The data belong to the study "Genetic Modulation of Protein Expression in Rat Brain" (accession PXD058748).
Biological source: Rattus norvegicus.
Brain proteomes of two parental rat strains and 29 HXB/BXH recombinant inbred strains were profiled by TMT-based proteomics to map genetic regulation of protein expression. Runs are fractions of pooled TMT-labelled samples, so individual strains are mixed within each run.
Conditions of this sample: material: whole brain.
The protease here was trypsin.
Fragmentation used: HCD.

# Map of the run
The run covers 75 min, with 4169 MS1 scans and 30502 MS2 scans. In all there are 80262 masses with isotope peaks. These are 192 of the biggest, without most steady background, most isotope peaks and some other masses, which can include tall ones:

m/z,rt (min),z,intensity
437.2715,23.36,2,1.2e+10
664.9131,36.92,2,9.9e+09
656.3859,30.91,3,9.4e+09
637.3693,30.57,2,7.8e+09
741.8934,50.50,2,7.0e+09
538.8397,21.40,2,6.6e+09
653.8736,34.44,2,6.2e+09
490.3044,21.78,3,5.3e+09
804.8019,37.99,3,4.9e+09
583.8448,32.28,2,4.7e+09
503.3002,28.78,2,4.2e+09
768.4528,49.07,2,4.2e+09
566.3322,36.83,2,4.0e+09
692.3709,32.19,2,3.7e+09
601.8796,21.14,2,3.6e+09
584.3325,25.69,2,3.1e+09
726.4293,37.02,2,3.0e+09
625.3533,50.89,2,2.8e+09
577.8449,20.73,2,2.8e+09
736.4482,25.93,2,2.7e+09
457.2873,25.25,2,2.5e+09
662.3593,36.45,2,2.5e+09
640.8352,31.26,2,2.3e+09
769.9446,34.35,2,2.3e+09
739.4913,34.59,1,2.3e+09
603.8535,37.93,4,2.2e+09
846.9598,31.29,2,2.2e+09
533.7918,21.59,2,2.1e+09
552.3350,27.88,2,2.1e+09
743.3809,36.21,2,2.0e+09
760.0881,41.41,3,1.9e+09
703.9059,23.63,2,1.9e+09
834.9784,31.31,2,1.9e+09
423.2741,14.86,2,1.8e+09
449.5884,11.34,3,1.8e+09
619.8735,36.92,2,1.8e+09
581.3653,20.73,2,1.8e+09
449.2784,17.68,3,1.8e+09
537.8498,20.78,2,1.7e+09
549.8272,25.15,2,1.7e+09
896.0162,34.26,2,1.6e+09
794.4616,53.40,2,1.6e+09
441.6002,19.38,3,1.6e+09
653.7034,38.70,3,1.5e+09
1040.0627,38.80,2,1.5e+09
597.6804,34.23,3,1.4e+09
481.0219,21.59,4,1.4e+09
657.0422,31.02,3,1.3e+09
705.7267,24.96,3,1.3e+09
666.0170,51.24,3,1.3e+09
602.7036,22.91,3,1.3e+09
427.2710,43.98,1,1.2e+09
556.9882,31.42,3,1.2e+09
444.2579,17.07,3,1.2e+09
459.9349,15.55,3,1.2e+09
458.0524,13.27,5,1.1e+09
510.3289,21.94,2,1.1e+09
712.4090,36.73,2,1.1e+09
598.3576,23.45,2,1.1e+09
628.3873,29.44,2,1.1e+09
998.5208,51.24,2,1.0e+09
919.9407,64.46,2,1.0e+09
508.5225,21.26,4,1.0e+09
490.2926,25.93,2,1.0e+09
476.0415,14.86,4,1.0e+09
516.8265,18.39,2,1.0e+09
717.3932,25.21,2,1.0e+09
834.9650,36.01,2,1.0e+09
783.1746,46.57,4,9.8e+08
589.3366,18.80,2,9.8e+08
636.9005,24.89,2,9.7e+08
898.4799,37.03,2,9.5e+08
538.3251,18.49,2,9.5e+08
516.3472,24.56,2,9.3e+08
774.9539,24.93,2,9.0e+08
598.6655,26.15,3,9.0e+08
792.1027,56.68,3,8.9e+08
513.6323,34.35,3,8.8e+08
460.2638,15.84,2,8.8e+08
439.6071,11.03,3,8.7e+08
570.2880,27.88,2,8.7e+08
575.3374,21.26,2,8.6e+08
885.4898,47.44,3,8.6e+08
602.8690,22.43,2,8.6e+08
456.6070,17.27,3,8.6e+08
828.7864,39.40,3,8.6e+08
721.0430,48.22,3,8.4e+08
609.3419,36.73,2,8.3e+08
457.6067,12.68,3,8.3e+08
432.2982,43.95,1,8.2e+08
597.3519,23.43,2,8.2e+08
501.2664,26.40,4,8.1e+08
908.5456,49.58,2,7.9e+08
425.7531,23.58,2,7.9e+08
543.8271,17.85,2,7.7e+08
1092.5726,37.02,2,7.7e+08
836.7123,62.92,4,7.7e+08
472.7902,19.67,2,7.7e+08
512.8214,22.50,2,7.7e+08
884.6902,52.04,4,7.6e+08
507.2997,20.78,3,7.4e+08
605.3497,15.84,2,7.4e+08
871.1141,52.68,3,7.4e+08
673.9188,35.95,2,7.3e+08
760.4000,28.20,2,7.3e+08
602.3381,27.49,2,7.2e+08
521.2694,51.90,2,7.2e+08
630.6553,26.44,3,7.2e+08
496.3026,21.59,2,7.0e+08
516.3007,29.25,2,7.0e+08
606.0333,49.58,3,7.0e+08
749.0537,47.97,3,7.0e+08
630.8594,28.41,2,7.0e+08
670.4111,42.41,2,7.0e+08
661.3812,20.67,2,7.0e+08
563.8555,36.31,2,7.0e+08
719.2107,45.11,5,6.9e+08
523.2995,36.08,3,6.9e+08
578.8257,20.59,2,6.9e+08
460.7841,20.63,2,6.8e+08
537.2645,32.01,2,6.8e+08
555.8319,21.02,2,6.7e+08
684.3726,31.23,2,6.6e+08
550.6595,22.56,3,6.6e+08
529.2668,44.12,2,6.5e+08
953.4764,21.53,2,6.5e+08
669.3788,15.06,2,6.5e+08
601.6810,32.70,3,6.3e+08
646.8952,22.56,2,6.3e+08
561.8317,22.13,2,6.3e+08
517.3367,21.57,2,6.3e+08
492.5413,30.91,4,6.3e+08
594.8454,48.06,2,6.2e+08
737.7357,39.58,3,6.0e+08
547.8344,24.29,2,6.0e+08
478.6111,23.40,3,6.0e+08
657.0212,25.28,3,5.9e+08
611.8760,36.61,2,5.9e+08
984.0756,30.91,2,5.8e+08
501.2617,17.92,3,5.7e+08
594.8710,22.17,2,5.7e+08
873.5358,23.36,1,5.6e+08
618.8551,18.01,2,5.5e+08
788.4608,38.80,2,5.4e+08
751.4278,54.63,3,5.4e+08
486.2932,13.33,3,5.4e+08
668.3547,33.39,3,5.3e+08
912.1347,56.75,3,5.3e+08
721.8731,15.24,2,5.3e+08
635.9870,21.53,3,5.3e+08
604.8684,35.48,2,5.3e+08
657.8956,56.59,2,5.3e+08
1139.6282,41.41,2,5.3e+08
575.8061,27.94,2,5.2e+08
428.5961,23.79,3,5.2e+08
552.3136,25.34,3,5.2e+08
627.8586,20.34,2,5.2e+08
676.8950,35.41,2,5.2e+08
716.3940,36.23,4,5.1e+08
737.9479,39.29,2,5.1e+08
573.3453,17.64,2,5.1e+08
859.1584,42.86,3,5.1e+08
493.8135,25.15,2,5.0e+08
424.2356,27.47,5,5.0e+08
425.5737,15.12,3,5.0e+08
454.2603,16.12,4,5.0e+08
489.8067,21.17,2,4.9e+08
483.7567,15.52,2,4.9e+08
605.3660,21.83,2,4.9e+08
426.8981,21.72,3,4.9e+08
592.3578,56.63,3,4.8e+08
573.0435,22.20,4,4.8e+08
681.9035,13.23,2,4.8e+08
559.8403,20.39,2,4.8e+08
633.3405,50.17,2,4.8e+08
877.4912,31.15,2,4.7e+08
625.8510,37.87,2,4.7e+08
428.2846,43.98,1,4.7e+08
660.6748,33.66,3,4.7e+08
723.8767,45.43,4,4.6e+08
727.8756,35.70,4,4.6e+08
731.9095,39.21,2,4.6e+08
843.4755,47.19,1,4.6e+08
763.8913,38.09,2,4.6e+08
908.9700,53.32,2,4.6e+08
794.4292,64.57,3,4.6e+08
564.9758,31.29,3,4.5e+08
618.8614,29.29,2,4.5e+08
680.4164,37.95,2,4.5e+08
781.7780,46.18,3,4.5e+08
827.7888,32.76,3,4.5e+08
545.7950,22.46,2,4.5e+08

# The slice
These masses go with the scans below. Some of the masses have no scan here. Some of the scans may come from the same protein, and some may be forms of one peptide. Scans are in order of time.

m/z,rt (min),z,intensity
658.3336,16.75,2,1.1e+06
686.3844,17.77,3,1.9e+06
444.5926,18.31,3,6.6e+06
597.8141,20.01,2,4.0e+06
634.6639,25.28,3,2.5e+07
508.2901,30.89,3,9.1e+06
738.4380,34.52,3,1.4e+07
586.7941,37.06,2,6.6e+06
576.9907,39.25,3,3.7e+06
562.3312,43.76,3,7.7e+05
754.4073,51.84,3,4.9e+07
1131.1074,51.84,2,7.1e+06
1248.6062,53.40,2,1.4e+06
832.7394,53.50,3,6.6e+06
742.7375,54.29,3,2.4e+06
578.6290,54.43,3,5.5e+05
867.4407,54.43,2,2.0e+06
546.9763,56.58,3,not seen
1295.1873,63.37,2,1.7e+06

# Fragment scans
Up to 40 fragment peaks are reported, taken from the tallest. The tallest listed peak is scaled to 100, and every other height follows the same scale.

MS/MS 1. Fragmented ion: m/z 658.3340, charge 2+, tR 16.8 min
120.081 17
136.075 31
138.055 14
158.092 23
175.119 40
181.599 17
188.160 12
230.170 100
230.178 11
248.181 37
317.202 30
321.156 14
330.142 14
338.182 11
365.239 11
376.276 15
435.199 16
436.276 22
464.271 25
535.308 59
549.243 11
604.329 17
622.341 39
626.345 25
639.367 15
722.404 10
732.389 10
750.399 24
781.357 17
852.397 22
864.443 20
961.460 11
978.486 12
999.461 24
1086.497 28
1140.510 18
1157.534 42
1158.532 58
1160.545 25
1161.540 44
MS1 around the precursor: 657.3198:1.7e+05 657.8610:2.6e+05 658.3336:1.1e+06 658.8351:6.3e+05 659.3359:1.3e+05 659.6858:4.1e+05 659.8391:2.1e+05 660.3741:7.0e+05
Ions assigned:
* 175.119 = y1 +R
* 338.182 = y2 +Y
* 781.357 = y6
* 852.397 = y7 +A
* 999.461 = y8 +F
* 317.202 = b1 +(tmt)-S
* 464.271 = b2 +F
* 535.308 = b3 +A
* 622.341 = b4 +S
* 750.399 = b5 +Q
* 864.443 = b6 +N
* 978.486 = b7 +N
* 158.092 = y1-NH3
* 321.156 = y2-NH3
* 435.199 = y3-NH3
* 549.243 = y4-NH3
* 604.329 = b4-H2O
* 732.389 = b5-H2O
* 961.460 = b7-NH3
* 436.276 = a2
* 722.404 = a5
* 330.142 = internal-SQN
* 120.081 = immonium F
* 136.075 = immonium Y
* 230.170 = cleaved tag
Call: (tmt)-SFASQNNYR
Estimated probability: 0.99
Source protein: Sodium-independent sulfate anion transporter (Slc26a11, F1M067)

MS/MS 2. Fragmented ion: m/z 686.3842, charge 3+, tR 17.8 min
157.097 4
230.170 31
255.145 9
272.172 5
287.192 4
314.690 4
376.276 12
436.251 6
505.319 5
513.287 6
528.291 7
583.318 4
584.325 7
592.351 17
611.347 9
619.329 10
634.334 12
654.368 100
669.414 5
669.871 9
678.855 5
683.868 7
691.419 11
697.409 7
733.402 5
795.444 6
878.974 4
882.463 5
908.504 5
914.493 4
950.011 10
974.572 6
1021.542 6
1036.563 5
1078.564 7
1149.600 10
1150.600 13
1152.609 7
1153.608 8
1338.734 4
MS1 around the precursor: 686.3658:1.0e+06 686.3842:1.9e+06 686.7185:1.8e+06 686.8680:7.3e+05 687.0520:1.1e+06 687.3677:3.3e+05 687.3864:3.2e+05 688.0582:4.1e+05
Ions assigned:
* 376.276 = y1 +K(tmt)
* 505.319 = y2 +E
* 592.351 = y3 +S
* 691.419 = y4 +V
* 974.572 = y7 +PSV
* 878.974 = y16^2+
* 314.690 = b5^2+
* 634.334 = b12^2+
* 683.868 = b13^2+ +V
* 733.402 = b14^2+ +V
* 611.347 = b5-NH3
* 882.463 = b8-NH3
* 230.170 = cleaved tag
Call: (tmt)-AGGGRPSSPSPSVVSEK(tmt)
Estimated probability: 0.99
Source protein: Calcium-dependent secretion activator 1 (Cadps, Q62717)

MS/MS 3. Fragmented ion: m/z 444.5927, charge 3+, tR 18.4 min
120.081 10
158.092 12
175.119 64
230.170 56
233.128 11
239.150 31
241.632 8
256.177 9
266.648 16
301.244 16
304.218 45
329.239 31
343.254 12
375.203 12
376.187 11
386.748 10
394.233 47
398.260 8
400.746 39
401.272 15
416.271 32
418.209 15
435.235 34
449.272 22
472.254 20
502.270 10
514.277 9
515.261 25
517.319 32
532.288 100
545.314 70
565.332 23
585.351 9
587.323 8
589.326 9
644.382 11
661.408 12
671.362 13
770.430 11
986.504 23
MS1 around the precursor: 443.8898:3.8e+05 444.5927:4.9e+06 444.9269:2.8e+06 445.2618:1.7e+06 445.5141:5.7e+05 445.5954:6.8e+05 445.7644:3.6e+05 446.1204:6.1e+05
Ions assigned:
* 175.119 = y1 +R
* 435.235 = y3 +PY
* 532.288 = y4 +P
* 266.648 = y4^2+
* 394.233 = y6^2+ +VR
* 502.270 = y8^2+ +SE
* 329.239 = b1 +(tmt)-V
* 416.271 = b2 +S
* 545.314 = b3 +E
* 644.382 = b4 +V
* 400.746 = b5^2+ +R
* 449.272 = b6^2+ +P
* 158.092 = y1-NH3
* 418.209 = y3-NH3
* 514.277 = y4-H2O
* 515.261 = y4-NH3
* 671.362 = y5-NH3
* 770.430 = y6-NH3
* 986.504 = y8-NH3
* 398.260 = b2-H2O
* 301.244 = a1
* 517.319 = a3
* 256.177 = internal-VR
* 472.254 = internal-SEVR
* 230.170 = cleaved tag
Call: (tmt)-VSEVRPPYR
Estimated probability: 0.99
Source protein: Purine-rich element-binding protein gamma (Purg, A6IVT5)

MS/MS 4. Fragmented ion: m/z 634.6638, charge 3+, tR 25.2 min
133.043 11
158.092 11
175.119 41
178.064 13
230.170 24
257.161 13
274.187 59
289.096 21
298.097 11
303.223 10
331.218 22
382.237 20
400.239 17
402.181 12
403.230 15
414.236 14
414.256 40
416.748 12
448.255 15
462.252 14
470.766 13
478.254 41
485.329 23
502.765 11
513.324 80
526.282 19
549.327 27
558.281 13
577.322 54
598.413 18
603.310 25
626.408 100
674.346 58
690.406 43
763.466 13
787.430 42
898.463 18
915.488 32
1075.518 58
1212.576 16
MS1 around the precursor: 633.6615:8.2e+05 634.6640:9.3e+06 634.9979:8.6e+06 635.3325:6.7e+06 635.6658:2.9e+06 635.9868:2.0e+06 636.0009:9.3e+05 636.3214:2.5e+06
Ions assigned:
* 175.119 = y1 +R
* 274.187 = y2 +V
* 403.230 = y3 +E
* 603.310 = y5 +AE
* 674.346 = y6 +A
* 787.430 = y7 +L
* 915.488 = y8 +Q
* 1075.518 = y9 +C(cam)
* 1212.576 = y10 +H
* 331.218 = b1 +(tmt)-T
* 478.254 = b2 +M(ox)
* 577.322 = b3 +V
* 690.406 = b4 +L
* 414.236 = b5^2+ +H
* 558.281 = b7^2+ +C(cam)Q
* 158.092 = y1-NH3
* 257.161 = y2-NH3
* 898.463 = y8-NH3
* 414.256 = b2-CH4SO
* 513.324 = b3-CH4SO
* 626.408 = b4-CH4SO
* 763.466 = b5-CH4SO
* 303.223 = a1
* 549.327 = a3
* 289.096 = internal-C(cam)Q
* 298.097 = internal-HC(cam)
* 402.181 = internal-C(cam)QL
* 133.043 = immonium C(cam)
* 230.170 = cleaved tag
Call: (tmt)-TM(ox)VLHC(cam)QLAAEEVR
Estimated probability: 0.99
Source protein: C2CD2-like (C2cd2l, F7EUW3)

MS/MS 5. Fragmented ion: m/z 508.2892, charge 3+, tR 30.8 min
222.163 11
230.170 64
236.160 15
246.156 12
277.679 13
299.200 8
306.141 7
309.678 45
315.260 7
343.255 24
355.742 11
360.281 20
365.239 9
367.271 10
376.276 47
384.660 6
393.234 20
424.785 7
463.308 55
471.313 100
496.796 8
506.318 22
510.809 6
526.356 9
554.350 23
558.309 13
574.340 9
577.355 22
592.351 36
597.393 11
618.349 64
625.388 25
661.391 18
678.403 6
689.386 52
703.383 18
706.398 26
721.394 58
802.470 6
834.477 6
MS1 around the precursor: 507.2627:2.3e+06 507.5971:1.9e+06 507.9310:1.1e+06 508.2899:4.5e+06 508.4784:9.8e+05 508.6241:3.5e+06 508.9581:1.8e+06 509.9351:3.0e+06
Ions assigned:
* 376.276 = y1 +K(tmt)
* 463.308 = y2 +S
* 592.351 = y3 +E
* 721.394 = y4 +E
* 834.477 = y5 +I
* 343.255 = b1 +(tmt)-L
* 471.313 = b2 +Q
* 618.349 = b3 +M(ox)
* 689.386 = b4 +A
* 802.470 = b5 +I
* 574.340 = y3-H2O
* 703.383 = y4-H2O
* 554.350 = b3-CH4SO
* 625.388 = b4-CH4SO
* 315.260 = a1
* 661.391 = a4
* 230.170 = cleaved tag
Call: (tmt)-LQM(ox)AIEESK(tmt)
Estimated probability: 0.99
Source protein: Epsin-1 (Epn1, O88339)

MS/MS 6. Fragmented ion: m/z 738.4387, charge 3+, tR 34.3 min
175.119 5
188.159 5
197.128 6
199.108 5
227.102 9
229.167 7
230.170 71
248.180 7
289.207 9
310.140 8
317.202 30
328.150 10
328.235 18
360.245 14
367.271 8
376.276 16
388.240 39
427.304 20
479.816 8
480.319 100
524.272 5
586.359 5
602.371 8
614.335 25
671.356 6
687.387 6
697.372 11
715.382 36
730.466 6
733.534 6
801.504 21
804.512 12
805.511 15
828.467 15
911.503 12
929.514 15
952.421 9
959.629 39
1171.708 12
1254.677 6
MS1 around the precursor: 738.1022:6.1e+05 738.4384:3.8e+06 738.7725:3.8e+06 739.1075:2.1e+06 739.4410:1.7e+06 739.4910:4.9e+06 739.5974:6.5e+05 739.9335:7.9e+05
Ions assigned:
* 376.276 = y1 +K(tmt)
* 733.534 = y2 +K(tmt)
* 367.271 = y2^2+
* 959.629 = y4 +PE
* 480.319 = y4^2+
* 1171.708 = y6 +PD
* 586.359 = y6^2+
* 317.202 = b1 +(tmt)-S
* 388.240 = b2 +A
* 614.335 = b4 +PE
* 715.382 = b5 +T
* 828.467 = b6 +L
* 929.514 = b7 +T
* 1254.677 = b10 +LPD
* 697.372 = b5-H2O
* 911.503 = b7-H2O
* 289.207 = a1
* 360.245 = a2
* 687.387 = a5
* 199.108 = internal-PE-CO
* 227.102 = internal-PE
* 310.140 = internal-PDP
* 328.150 = internal-PET
* 230.170 = cleaved tag
Call: (tmt)-SAPETLTLPDPEK(tmt)K(tmt)
Estimated probability: 0.99
Source protein: Phosphatidylinositol transfer protein, cytoplasmic 1 (Pitpnc1, A0A8I6A182)

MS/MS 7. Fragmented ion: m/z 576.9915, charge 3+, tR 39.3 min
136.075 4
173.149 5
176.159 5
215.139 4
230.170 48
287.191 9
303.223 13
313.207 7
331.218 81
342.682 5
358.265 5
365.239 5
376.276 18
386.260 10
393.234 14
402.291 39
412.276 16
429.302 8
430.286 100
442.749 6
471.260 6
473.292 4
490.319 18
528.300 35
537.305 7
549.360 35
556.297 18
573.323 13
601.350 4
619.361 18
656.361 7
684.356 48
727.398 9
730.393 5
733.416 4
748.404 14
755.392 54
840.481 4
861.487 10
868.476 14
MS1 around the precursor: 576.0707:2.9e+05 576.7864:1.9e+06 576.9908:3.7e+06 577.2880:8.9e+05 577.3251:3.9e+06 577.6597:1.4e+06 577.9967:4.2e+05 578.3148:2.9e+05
Ions assigned:
* 376.276 = y1 +K(tmt)
* 490.319 = y2 +N
* 619.361 = y3 +E
* 748.404 = y4 +E
* 861.487 = y5 +L
* 393.234 = b1 +(tmt)-Y
* 556.297 = b2 +Y
* 684.356 = b3 +Q
* 755.392 = b4 +A
* 868.476 = b5 +I
* 358.265 = y1-H2O
* 473.292 = y2-NH3
* 601.350 = y3-H2O
* 730.393 = y4-H2O
* 365.239 = a1
* 528.300 = a2
* 656.361 = a3
* 727.398 = a4
* 840.481 = a5
* 136.075 = immonium Y
* 230.170 = cleaved tag
Call: (tmt)-YYQAILEENK(tmt)
Estimated probability: 0.99
Source protein: Tubulin tyrosine ligase like 12 (Ttll12, D4A1Q9)

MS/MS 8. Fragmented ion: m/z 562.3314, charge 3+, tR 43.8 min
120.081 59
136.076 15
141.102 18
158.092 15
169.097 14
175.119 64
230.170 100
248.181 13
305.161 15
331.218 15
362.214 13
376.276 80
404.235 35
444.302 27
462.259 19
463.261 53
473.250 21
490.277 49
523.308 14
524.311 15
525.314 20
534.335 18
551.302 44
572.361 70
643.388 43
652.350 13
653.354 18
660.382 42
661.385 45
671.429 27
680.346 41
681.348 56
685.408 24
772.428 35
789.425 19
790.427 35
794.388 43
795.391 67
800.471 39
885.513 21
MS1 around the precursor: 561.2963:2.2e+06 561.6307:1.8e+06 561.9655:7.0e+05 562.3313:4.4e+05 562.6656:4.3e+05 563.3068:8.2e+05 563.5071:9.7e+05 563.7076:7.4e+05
Ions assigned:
* 175.119 = y1 +R
* 643.388 = y6
* 772.428 = y7 +E
* 885.513 = y8 +L
* 331.218 = b1 +(tmt)-T
* 444.302 = b2 +L
* 572.361 = b3 +Q
* 671.429 = b4 +V
* 800.471 = b5 +E
* 158.092 = y1-NH3
* 230.170 = cleaved tag
Call: (tmt)-TLQVELEGAQVLR
Estimated probability: 0.99
Source protein: Myomegalin (Pde4dip, Q9WUJ3)

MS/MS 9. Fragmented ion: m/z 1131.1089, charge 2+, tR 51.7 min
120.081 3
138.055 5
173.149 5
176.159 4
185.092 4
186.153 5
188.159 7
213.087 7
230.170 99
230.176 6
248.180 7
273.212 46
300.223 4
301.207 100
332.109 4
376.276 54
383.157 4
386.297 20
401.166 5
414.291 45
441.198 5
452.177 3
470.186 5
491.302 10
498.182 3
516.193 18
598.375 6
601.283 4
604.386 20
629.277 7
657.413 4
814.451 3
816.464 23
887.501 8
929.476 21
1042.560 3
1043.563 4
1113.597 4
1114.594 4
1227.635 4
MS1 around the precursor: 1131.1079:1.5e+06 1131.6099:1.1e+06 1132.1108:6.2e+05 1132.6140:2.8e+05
Ions assigned:
* 376.276 = y1 +K(tmt)
* 491.302 = y2 +D
* 604.386 = y3 +L
* 816.464 = y5 +PD
* 887.501 = y6 +A
* 301.207 = b1 +(tmt)-A
* 414.291 = b2 +L
* 598.375 = b4 +PS
* 814.451 = b6 +SE
* 929.476 = b7 +D
* 1042.560 = b8 +L
* 1113.597 = b9 +A
* 1227.635 = b10 +N
* 273.212 = a1
* 386.297 = a2
* 185.092 = internal-PS
* 213.087 = internal-PD
* 332.109 = internal-SED
* 401.166 = internal-PSSE
* 441.198 = internal-PDLD
* 516.193 = internal-PSSED
* 629.277 = internal-PSSEDL
* 120.081 = immonium F
* 230.170 = cleaved tag
* 1043.563 = b8 isotope
* 1114.594 = b9 isotope
Call: (tmt)-ALPSSEDLANFAPDLDK(tmt)
Estimated probability: 0.99
Source protein: Dynamin-like GTPase OPA1, mitochondrial (Opa1, Q2TA68)

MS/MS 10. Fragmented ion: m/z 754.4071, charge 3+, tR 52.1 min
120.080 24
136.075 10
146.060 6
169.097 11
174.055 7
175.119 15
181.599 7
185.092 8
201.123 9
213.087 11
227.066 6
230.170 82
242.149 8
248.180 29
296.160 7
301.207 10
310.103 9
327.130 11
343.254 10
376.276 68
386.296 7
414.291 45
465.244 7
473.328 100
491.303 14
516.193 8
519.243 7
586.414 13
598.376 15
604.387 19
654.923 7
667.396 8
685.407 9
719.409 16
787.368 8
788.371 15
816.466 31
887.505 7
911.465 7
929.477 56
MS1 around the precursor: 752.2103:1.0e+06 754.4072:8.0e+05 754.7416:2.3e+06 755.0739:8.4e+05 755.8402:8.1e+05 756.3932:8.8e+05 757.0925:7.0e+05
The same neutral mass as scan 9, at another charge and at about the same time. Shared peaks include scan 9's b2, b4, b7, y1, y2, y3, y5 and y6.
Ions assigned:
* 376.276 = y1 +K(tmt)
* 491.303 = y2 +D
* 604.387 = y3 +L
* 719.409 = y4 +D
* 816.466 = y5 +P
* 887.505 = y6 +A
* 301.207 = b1 +(tmt)-A
* 414.291 = b2 +L
* 598.376 = b4 +PS
* 685.407 = b5 +S
* 929.477 = b7 +ED
* 667.396 = b5-H2O
* 911.465 = b7-H2O
* 386.296 = a2
* 169.097 = internal-AP
* 185.092 = internal-PS
* 213.087 = internal-PD
* 516.193 = internal-PSSED
* 120.080 = immonium F
* 230.170 = cleaved tag
Call: (tmt)-ALPSSEDLANFAPDLDK(tmt)
Estimated probability: 0.99
Source protein: Dynamin-like GTPase OPA1, mitochondrial (Opa1, Q2TA68)

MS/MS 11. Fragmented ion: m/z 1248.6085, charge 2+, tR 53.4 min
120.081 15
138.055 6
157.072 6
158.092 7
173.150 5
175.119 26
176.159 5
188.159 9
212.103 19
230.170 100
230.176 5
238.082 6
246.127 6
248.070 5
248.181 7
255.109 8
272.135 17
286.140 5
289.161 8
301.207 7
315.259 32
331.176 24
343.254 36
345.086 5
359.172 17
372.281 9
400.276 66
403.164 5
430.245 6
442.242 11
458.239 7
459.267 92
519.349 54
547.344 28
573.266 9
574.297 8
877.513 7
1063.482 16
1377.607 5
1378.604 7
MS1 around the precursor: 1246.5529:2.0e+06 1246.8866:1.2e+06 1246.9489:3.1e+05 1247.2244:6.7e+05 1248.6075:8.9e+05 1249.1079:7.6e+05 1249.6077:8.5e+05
Ions assigned:
* 175.119 = y1 +R
* 289.161 = y2 +N
* 459.267 = y4 +GL
* 574.297 = y5 +D
* 1063.482 = y9
* 1377.607 = y12 +AQD
* 343.254 = b1 +(tmt)-L
* 400.276 = b2 +G
* 547.344 = b3 +F
* 158.092 = y1-NH3
* 272.135 = y2-NH3
* 442.242 = y4-NH3
* 315.259 = a1
* 372.281 = a2
* 519.349 = a3
* 212.103 = internal-PGG
* 248.070 = internal-SC(cam)
* 286.140 = internal-VDA
* 359.172 = internal-GFPG
* 403.164 = internal-C(cam)LE
* 458.239 = internal-PGGFV
* 573.266 = internal-PGGFVD
* 120.081 = immonium F
* 230.170 = cleaved tag
* 1378.604 = y12 isotope
Call: (tmt)-LGFPGGFVDAQDSC(cam)LEDGLNR
Estimated probability: 0.90
Source protein: U8 snoRNA-decapping enzyme (Nudt16, G3V7P6)

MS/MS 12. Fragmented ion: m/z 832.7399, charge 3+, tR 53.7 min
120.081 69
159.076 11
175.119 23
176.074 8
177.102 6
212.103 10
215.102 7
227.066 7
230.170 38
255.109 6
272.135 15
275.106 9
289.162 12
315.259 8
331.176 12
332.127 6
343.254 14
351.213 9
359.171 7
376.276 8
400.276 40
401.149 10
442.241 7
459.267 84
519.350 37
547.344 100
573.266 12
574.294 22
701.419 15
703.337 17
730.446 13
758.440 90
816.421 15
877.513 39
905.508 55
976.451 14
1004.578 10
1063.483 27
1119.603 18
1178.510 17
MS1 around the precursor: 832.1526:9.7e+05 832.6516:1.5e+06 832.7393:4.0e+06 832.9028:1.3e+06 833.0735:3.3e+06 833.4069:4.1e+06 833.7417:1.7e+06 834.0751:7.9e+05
Same neutral mass as scan 11, at another charge and at about the same time. The peaks in common include that scan's b1, b2, b3, y1, y2, y4, y5 and y9.
Ions assigned:
* 175.119 = y1 +R
* 289.162 = y2 +N
* 459.267 = y4 +GL
* 574.294 = y5 +D
* 703.337 = y6 +E
* 816.421 = y7 +L
* 976.451 = y8 +C(cam)
* 1063.483 = y9 +S
* 1178.510 = y10 +D
* 343.254 = b1 +(tmt)-L
* 400.276 = b2 +G
* 547.344 = b3 +F
* 701.419 = b5 +PG
* 758.440 = b6 +G
* 905.508 = b7 +F
* 1004.578 = b8 +V
* 1119.603 = b9 +D
* 272.135 = y2-NH3
* 442.241 = y4-NH3
* 315.259 = a1
* 519.350 = a3
* 730.446 = a6
* 877.513 = a7
* 212.103 = internal-PGG
* 215.102 = internal-VD
* 359.171 = internal-GFPG
* 573.266 = internal-PGGFVD
* 120.081 = immonium F
* 230.170 = cleaved tag
Call: (tmt)-LGFPGGFVDAQDSC(cam)LEDGLNR
Estimated probability: 0.99
Source protein: U8 snoRNA-decapping enzyme (Nudt16, G3V7P6)

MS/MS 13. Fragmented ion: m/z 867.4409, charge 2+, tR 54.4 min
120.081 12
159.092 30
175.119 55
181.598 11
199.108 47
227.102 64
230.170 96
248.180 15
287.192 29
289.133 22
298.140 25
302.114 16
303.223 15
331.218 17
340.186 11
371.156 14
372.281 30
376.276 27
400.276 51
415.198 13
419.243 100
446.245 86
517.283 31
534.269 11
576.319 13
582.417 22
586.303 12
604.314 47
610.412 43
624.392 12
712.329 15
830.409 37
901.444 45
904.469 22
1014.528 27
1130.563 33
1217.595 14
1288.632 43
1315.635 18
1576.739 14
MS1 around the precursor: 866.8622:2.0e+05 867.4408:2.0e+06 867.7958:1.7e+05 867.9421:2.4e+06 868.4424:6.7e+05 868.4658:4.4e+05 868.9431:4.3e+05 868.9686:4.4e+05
Ions assigned:
* 175.119 = y1 +R
* 419.243 = y3 +IM
* 534.269 = y4 +D
* 904.469 = y7 +ALW
* 1130.563 = y9 +PE
* 1217.595 = y10 +S
* 1288.632 = y11 +A
* 331.218 = b1 +(tmt)-T
* 446.245 = b2 +D
* 517.283 = b3 +A
* 604.314 = b4 +S
* 830.409 = b6 +PE
* 901.444 = b7 +A
* 1014.528 = b8 +L
* 1315.635 = b10 +WD
* 289.133 = y2-NH3
* 586.303 = b4-H2O
* 303.223 = a1
* 576.319 = a4
* 199.108 = internal-PE-CO
* 227.102 = internal-PE
* 298.140 = internal-PEA
* 302.114 = internal-WD
* 371.156 = internal-DASP
* 415.198 = internal-LWD
* 712.329 = internal-PEALWD
* 159.092 = immonium W
* 230.170 = cleaved tag
Call: (tmt)-TDASPEALWDIMR
Estimated probability: 0.99
Source protein: tRNA (guanine(26)-N(2))-dimethyltransferase (Trmt1, A0A140UHW6)

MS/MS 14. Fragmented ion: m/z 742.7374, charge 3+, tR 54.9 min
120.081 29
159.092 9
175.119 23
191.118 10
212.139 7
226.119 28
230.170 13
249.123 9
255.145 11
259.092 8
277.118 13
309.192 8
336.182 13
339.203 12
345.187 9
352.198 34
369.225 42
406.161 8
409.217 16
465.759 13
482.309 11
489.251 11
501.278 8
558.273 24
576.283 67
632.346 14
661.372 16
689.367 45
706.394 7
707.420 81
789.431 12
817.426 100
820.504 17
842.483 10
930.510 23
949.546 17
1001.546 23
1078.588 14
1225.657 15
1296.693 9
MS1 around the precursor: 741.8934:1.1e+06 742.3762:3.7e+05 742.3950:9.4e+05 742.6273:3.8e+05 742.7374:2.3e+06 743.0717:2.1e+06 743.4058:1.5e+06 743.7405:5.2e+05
Ions assigned:
* 175.119 = y1 +R
* 369.225 = y3 +PP
* 482.309 = y4 +L
* 707.420 = y6 +PQ
* 820.504 = y7 +I
* 949.546 = y8 +E
* 1078.588 = y9 +E
* 1225.657 = y10 +F
* 1296.693 = y11 +A
* 489.251 = b3 +(tmt)-DGS
* 576.283 = b4 +S
* 689.367 = b5 +I
* 817.426 = b6 +Q
* 930.510 = b7 +I
* 1001.546 = b8 +A
* 255.145 = y2-NH3
* 352.198 = y3-NH3
* 558.273 = b4-H2O
* 661.372 = a5
* 789.431 = a6
* 226.119 = internal-PQ
* 249.123 = internal-FE-CO
* 259.092 = internal-EE
* 277.118 = internal-FE
* 339.203 = internal-IPQ
* 406.161 = internal-FEE
* 120.081 = immonium F
* 230.170 = cleaved tag
Call: (tmt)-DGSSIQIAFEEIPQLPPR
Estimated probability: 0.99
Source protein: C2CD2-like (C2cd2l, F7EUW3)

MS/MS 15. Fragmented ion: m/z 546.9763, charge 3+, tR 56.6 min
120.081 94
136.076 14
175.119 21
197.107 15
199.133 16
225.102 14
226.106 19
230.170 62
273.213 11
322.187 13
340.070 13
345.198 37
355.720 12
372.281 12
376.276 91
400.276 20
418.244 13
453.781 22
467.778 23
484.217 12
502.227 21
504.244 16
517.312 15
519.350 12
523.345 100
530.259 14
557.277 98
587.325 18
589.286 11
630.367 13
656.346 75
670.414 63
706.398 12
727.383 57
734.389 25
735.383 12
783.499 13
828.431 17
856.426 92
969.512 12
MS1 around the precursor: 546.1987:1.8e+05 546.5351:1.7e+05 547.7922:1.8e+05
Ions assigned:
* 376.276 = y1 +K(tmt)
* 523.345 = y2 +F
* 670.414 = y3 +F
* 783.499 = y4 +L
* 345.198 = b1 +(tmt)-D
* 557.277 = b3 +PD
* 656.346 = b4 +V
* 727.383 = b5 +A
* 856.426 = b6 +E
* 969.512 = b7 +L
* 828.431 = a6
* 120.081 = immonium F
* 230.170 = cleaved tag
Call: (tmt)-DPDVAELFFK(tmt)
Estimated probability: 0.99
Source protein: Serine/threonine-protein kinase TAO2 (Taok2, F1LSD5)

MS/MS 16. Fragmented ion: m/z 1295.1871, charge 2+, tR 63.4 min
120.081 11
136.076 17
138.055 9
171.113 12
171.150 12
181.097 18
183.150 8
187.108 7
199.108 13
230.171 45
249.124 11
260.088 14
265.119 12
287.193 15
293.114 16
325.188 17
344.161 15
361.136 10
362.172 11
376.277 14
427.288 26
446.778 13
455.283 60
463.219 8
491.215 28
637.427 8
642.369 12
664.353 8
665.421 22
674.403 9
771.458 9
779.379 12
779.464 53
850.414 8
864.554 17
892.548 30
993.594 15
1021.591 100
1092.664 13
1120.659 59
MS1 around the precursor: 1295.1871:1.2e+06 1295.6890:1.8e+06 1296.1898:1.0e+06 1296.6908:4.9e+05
Ions assigned:
* 287.193 = b1 +(tmt)-G
* 455.283 = b3 +PA
* 665.421 = b5 +PL
* 779.464 = b6 +N
* 892.548 = b7 +L
* 1021.591 = b8 +E
* 1120.659 = b9 +V
* 427.288 = a3
* 637.427 = a5
* 864.554 = a7
* 993.594 = a8
* 1092.664 = a9
* 171.113 = internal-PT-CO
* 181.097 = internal-PT-H2O
* 199.108 = internal-PT
* 249.124 = internal-FT
* 260.088 = internal-SGD
* 265.119 = internal-TY
* 293.114 = internal-YE
* 325.188 = internal-PLN
* 344.161 = internal-PTY-H2O
* 361.136 = internal-TSGD
* 362.172 = internal-PTY
* 491.215 = internal-PTYE
* 120.081 = immonium F
* 136.076 = immonium Y
* 230.171 = cleaved tag
Call: (tmt)-GPAPLNLEVPTYEFTSGDVVVVG
Estimated probability: 0.90
Source protein: Cytochrome b-c1 complex subunit Rieske, mitochondrial (Uqcrfs1, P20788)

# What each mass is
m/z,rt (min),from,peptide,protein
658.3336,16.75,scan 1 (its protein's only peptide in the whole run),(tmt)-SFASQNNYR,Slc26a11 (rests on one peptide)
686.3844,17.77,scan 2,(tmt)-AGGGRPSSPSPSVVSEK(tmt),Cadps
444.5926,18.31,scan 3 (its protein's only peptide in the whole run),(tmt)-VSEVRPPYR,Purg (rests on one peptide)
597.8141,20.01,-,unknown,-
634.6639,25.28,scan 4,(tmt)-TM(ox)VLHC(cam)QLAAEEVR,C2cd2l
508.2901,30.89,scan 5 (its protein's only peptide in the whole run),(tmt)-LQM(ox)AIEESK(tmt),Epn1 (rests on one peptide)
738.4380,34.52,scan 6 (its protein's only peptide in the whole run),(tmt)-SAPETLTLPDPEK(tmt)K(tmt),Pitpnc1 (rests on one peptide)
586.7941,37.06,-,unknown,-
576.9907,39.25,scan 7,(tmt)-YYQAILEENK(tmt),Ttll12
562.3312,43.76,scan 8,(tmt)-TLQVELEGAQVLR,Pde4dip
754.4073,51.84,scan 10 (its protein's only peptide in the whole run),(tmt)-ALPSSEDLANFAPDLDK(tmt),Opa1 (rests on one peptide)
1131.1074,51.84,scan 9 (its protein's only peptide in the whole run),(tmt)-ALPSSEDLANFAPDLDK(tmt),Opa1 (rests on one peptide)
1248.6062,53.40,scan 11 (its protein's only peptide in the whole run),(tmt)-LGFPGGFVDAQDSC(cam)LEDGLNR,Nudt16 (rests on one peptide)
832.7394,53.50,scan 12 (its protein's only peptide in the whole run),(tmt)-LGFPGGFVDAQDSC(cam)LEDGLNR,Nudt16 (rests on one peptide)
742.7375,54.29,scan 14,(tmt)-DGSSIQIAFEEIPQLPPR,C2cd2l
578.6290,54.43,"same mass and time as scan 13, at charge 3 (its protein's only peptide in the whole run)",(tmt)-TDASPEALWDIMR,Trmt1 (rests on one peptide)
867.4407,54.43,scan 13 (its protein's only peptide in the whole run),(tmt)-TDASPEALWDIMR,Trmt1 (rests on one peptide)
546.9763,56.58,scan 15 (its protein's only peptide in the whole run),(tmt)-DPDVAELFFK(tmt),Taok2 (rests on one peptide)
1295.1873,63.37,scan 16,(tmt)-GPAPLNLEVPTYEFTSGDVVVVG,Uqcrfs1

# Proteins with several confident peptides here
- Scans 4 and 14: 2 peptides of C2CD2-like (C2cd2l, F7EUW3). These scans cover residues 117-134 and 149-162 of its 708 residues.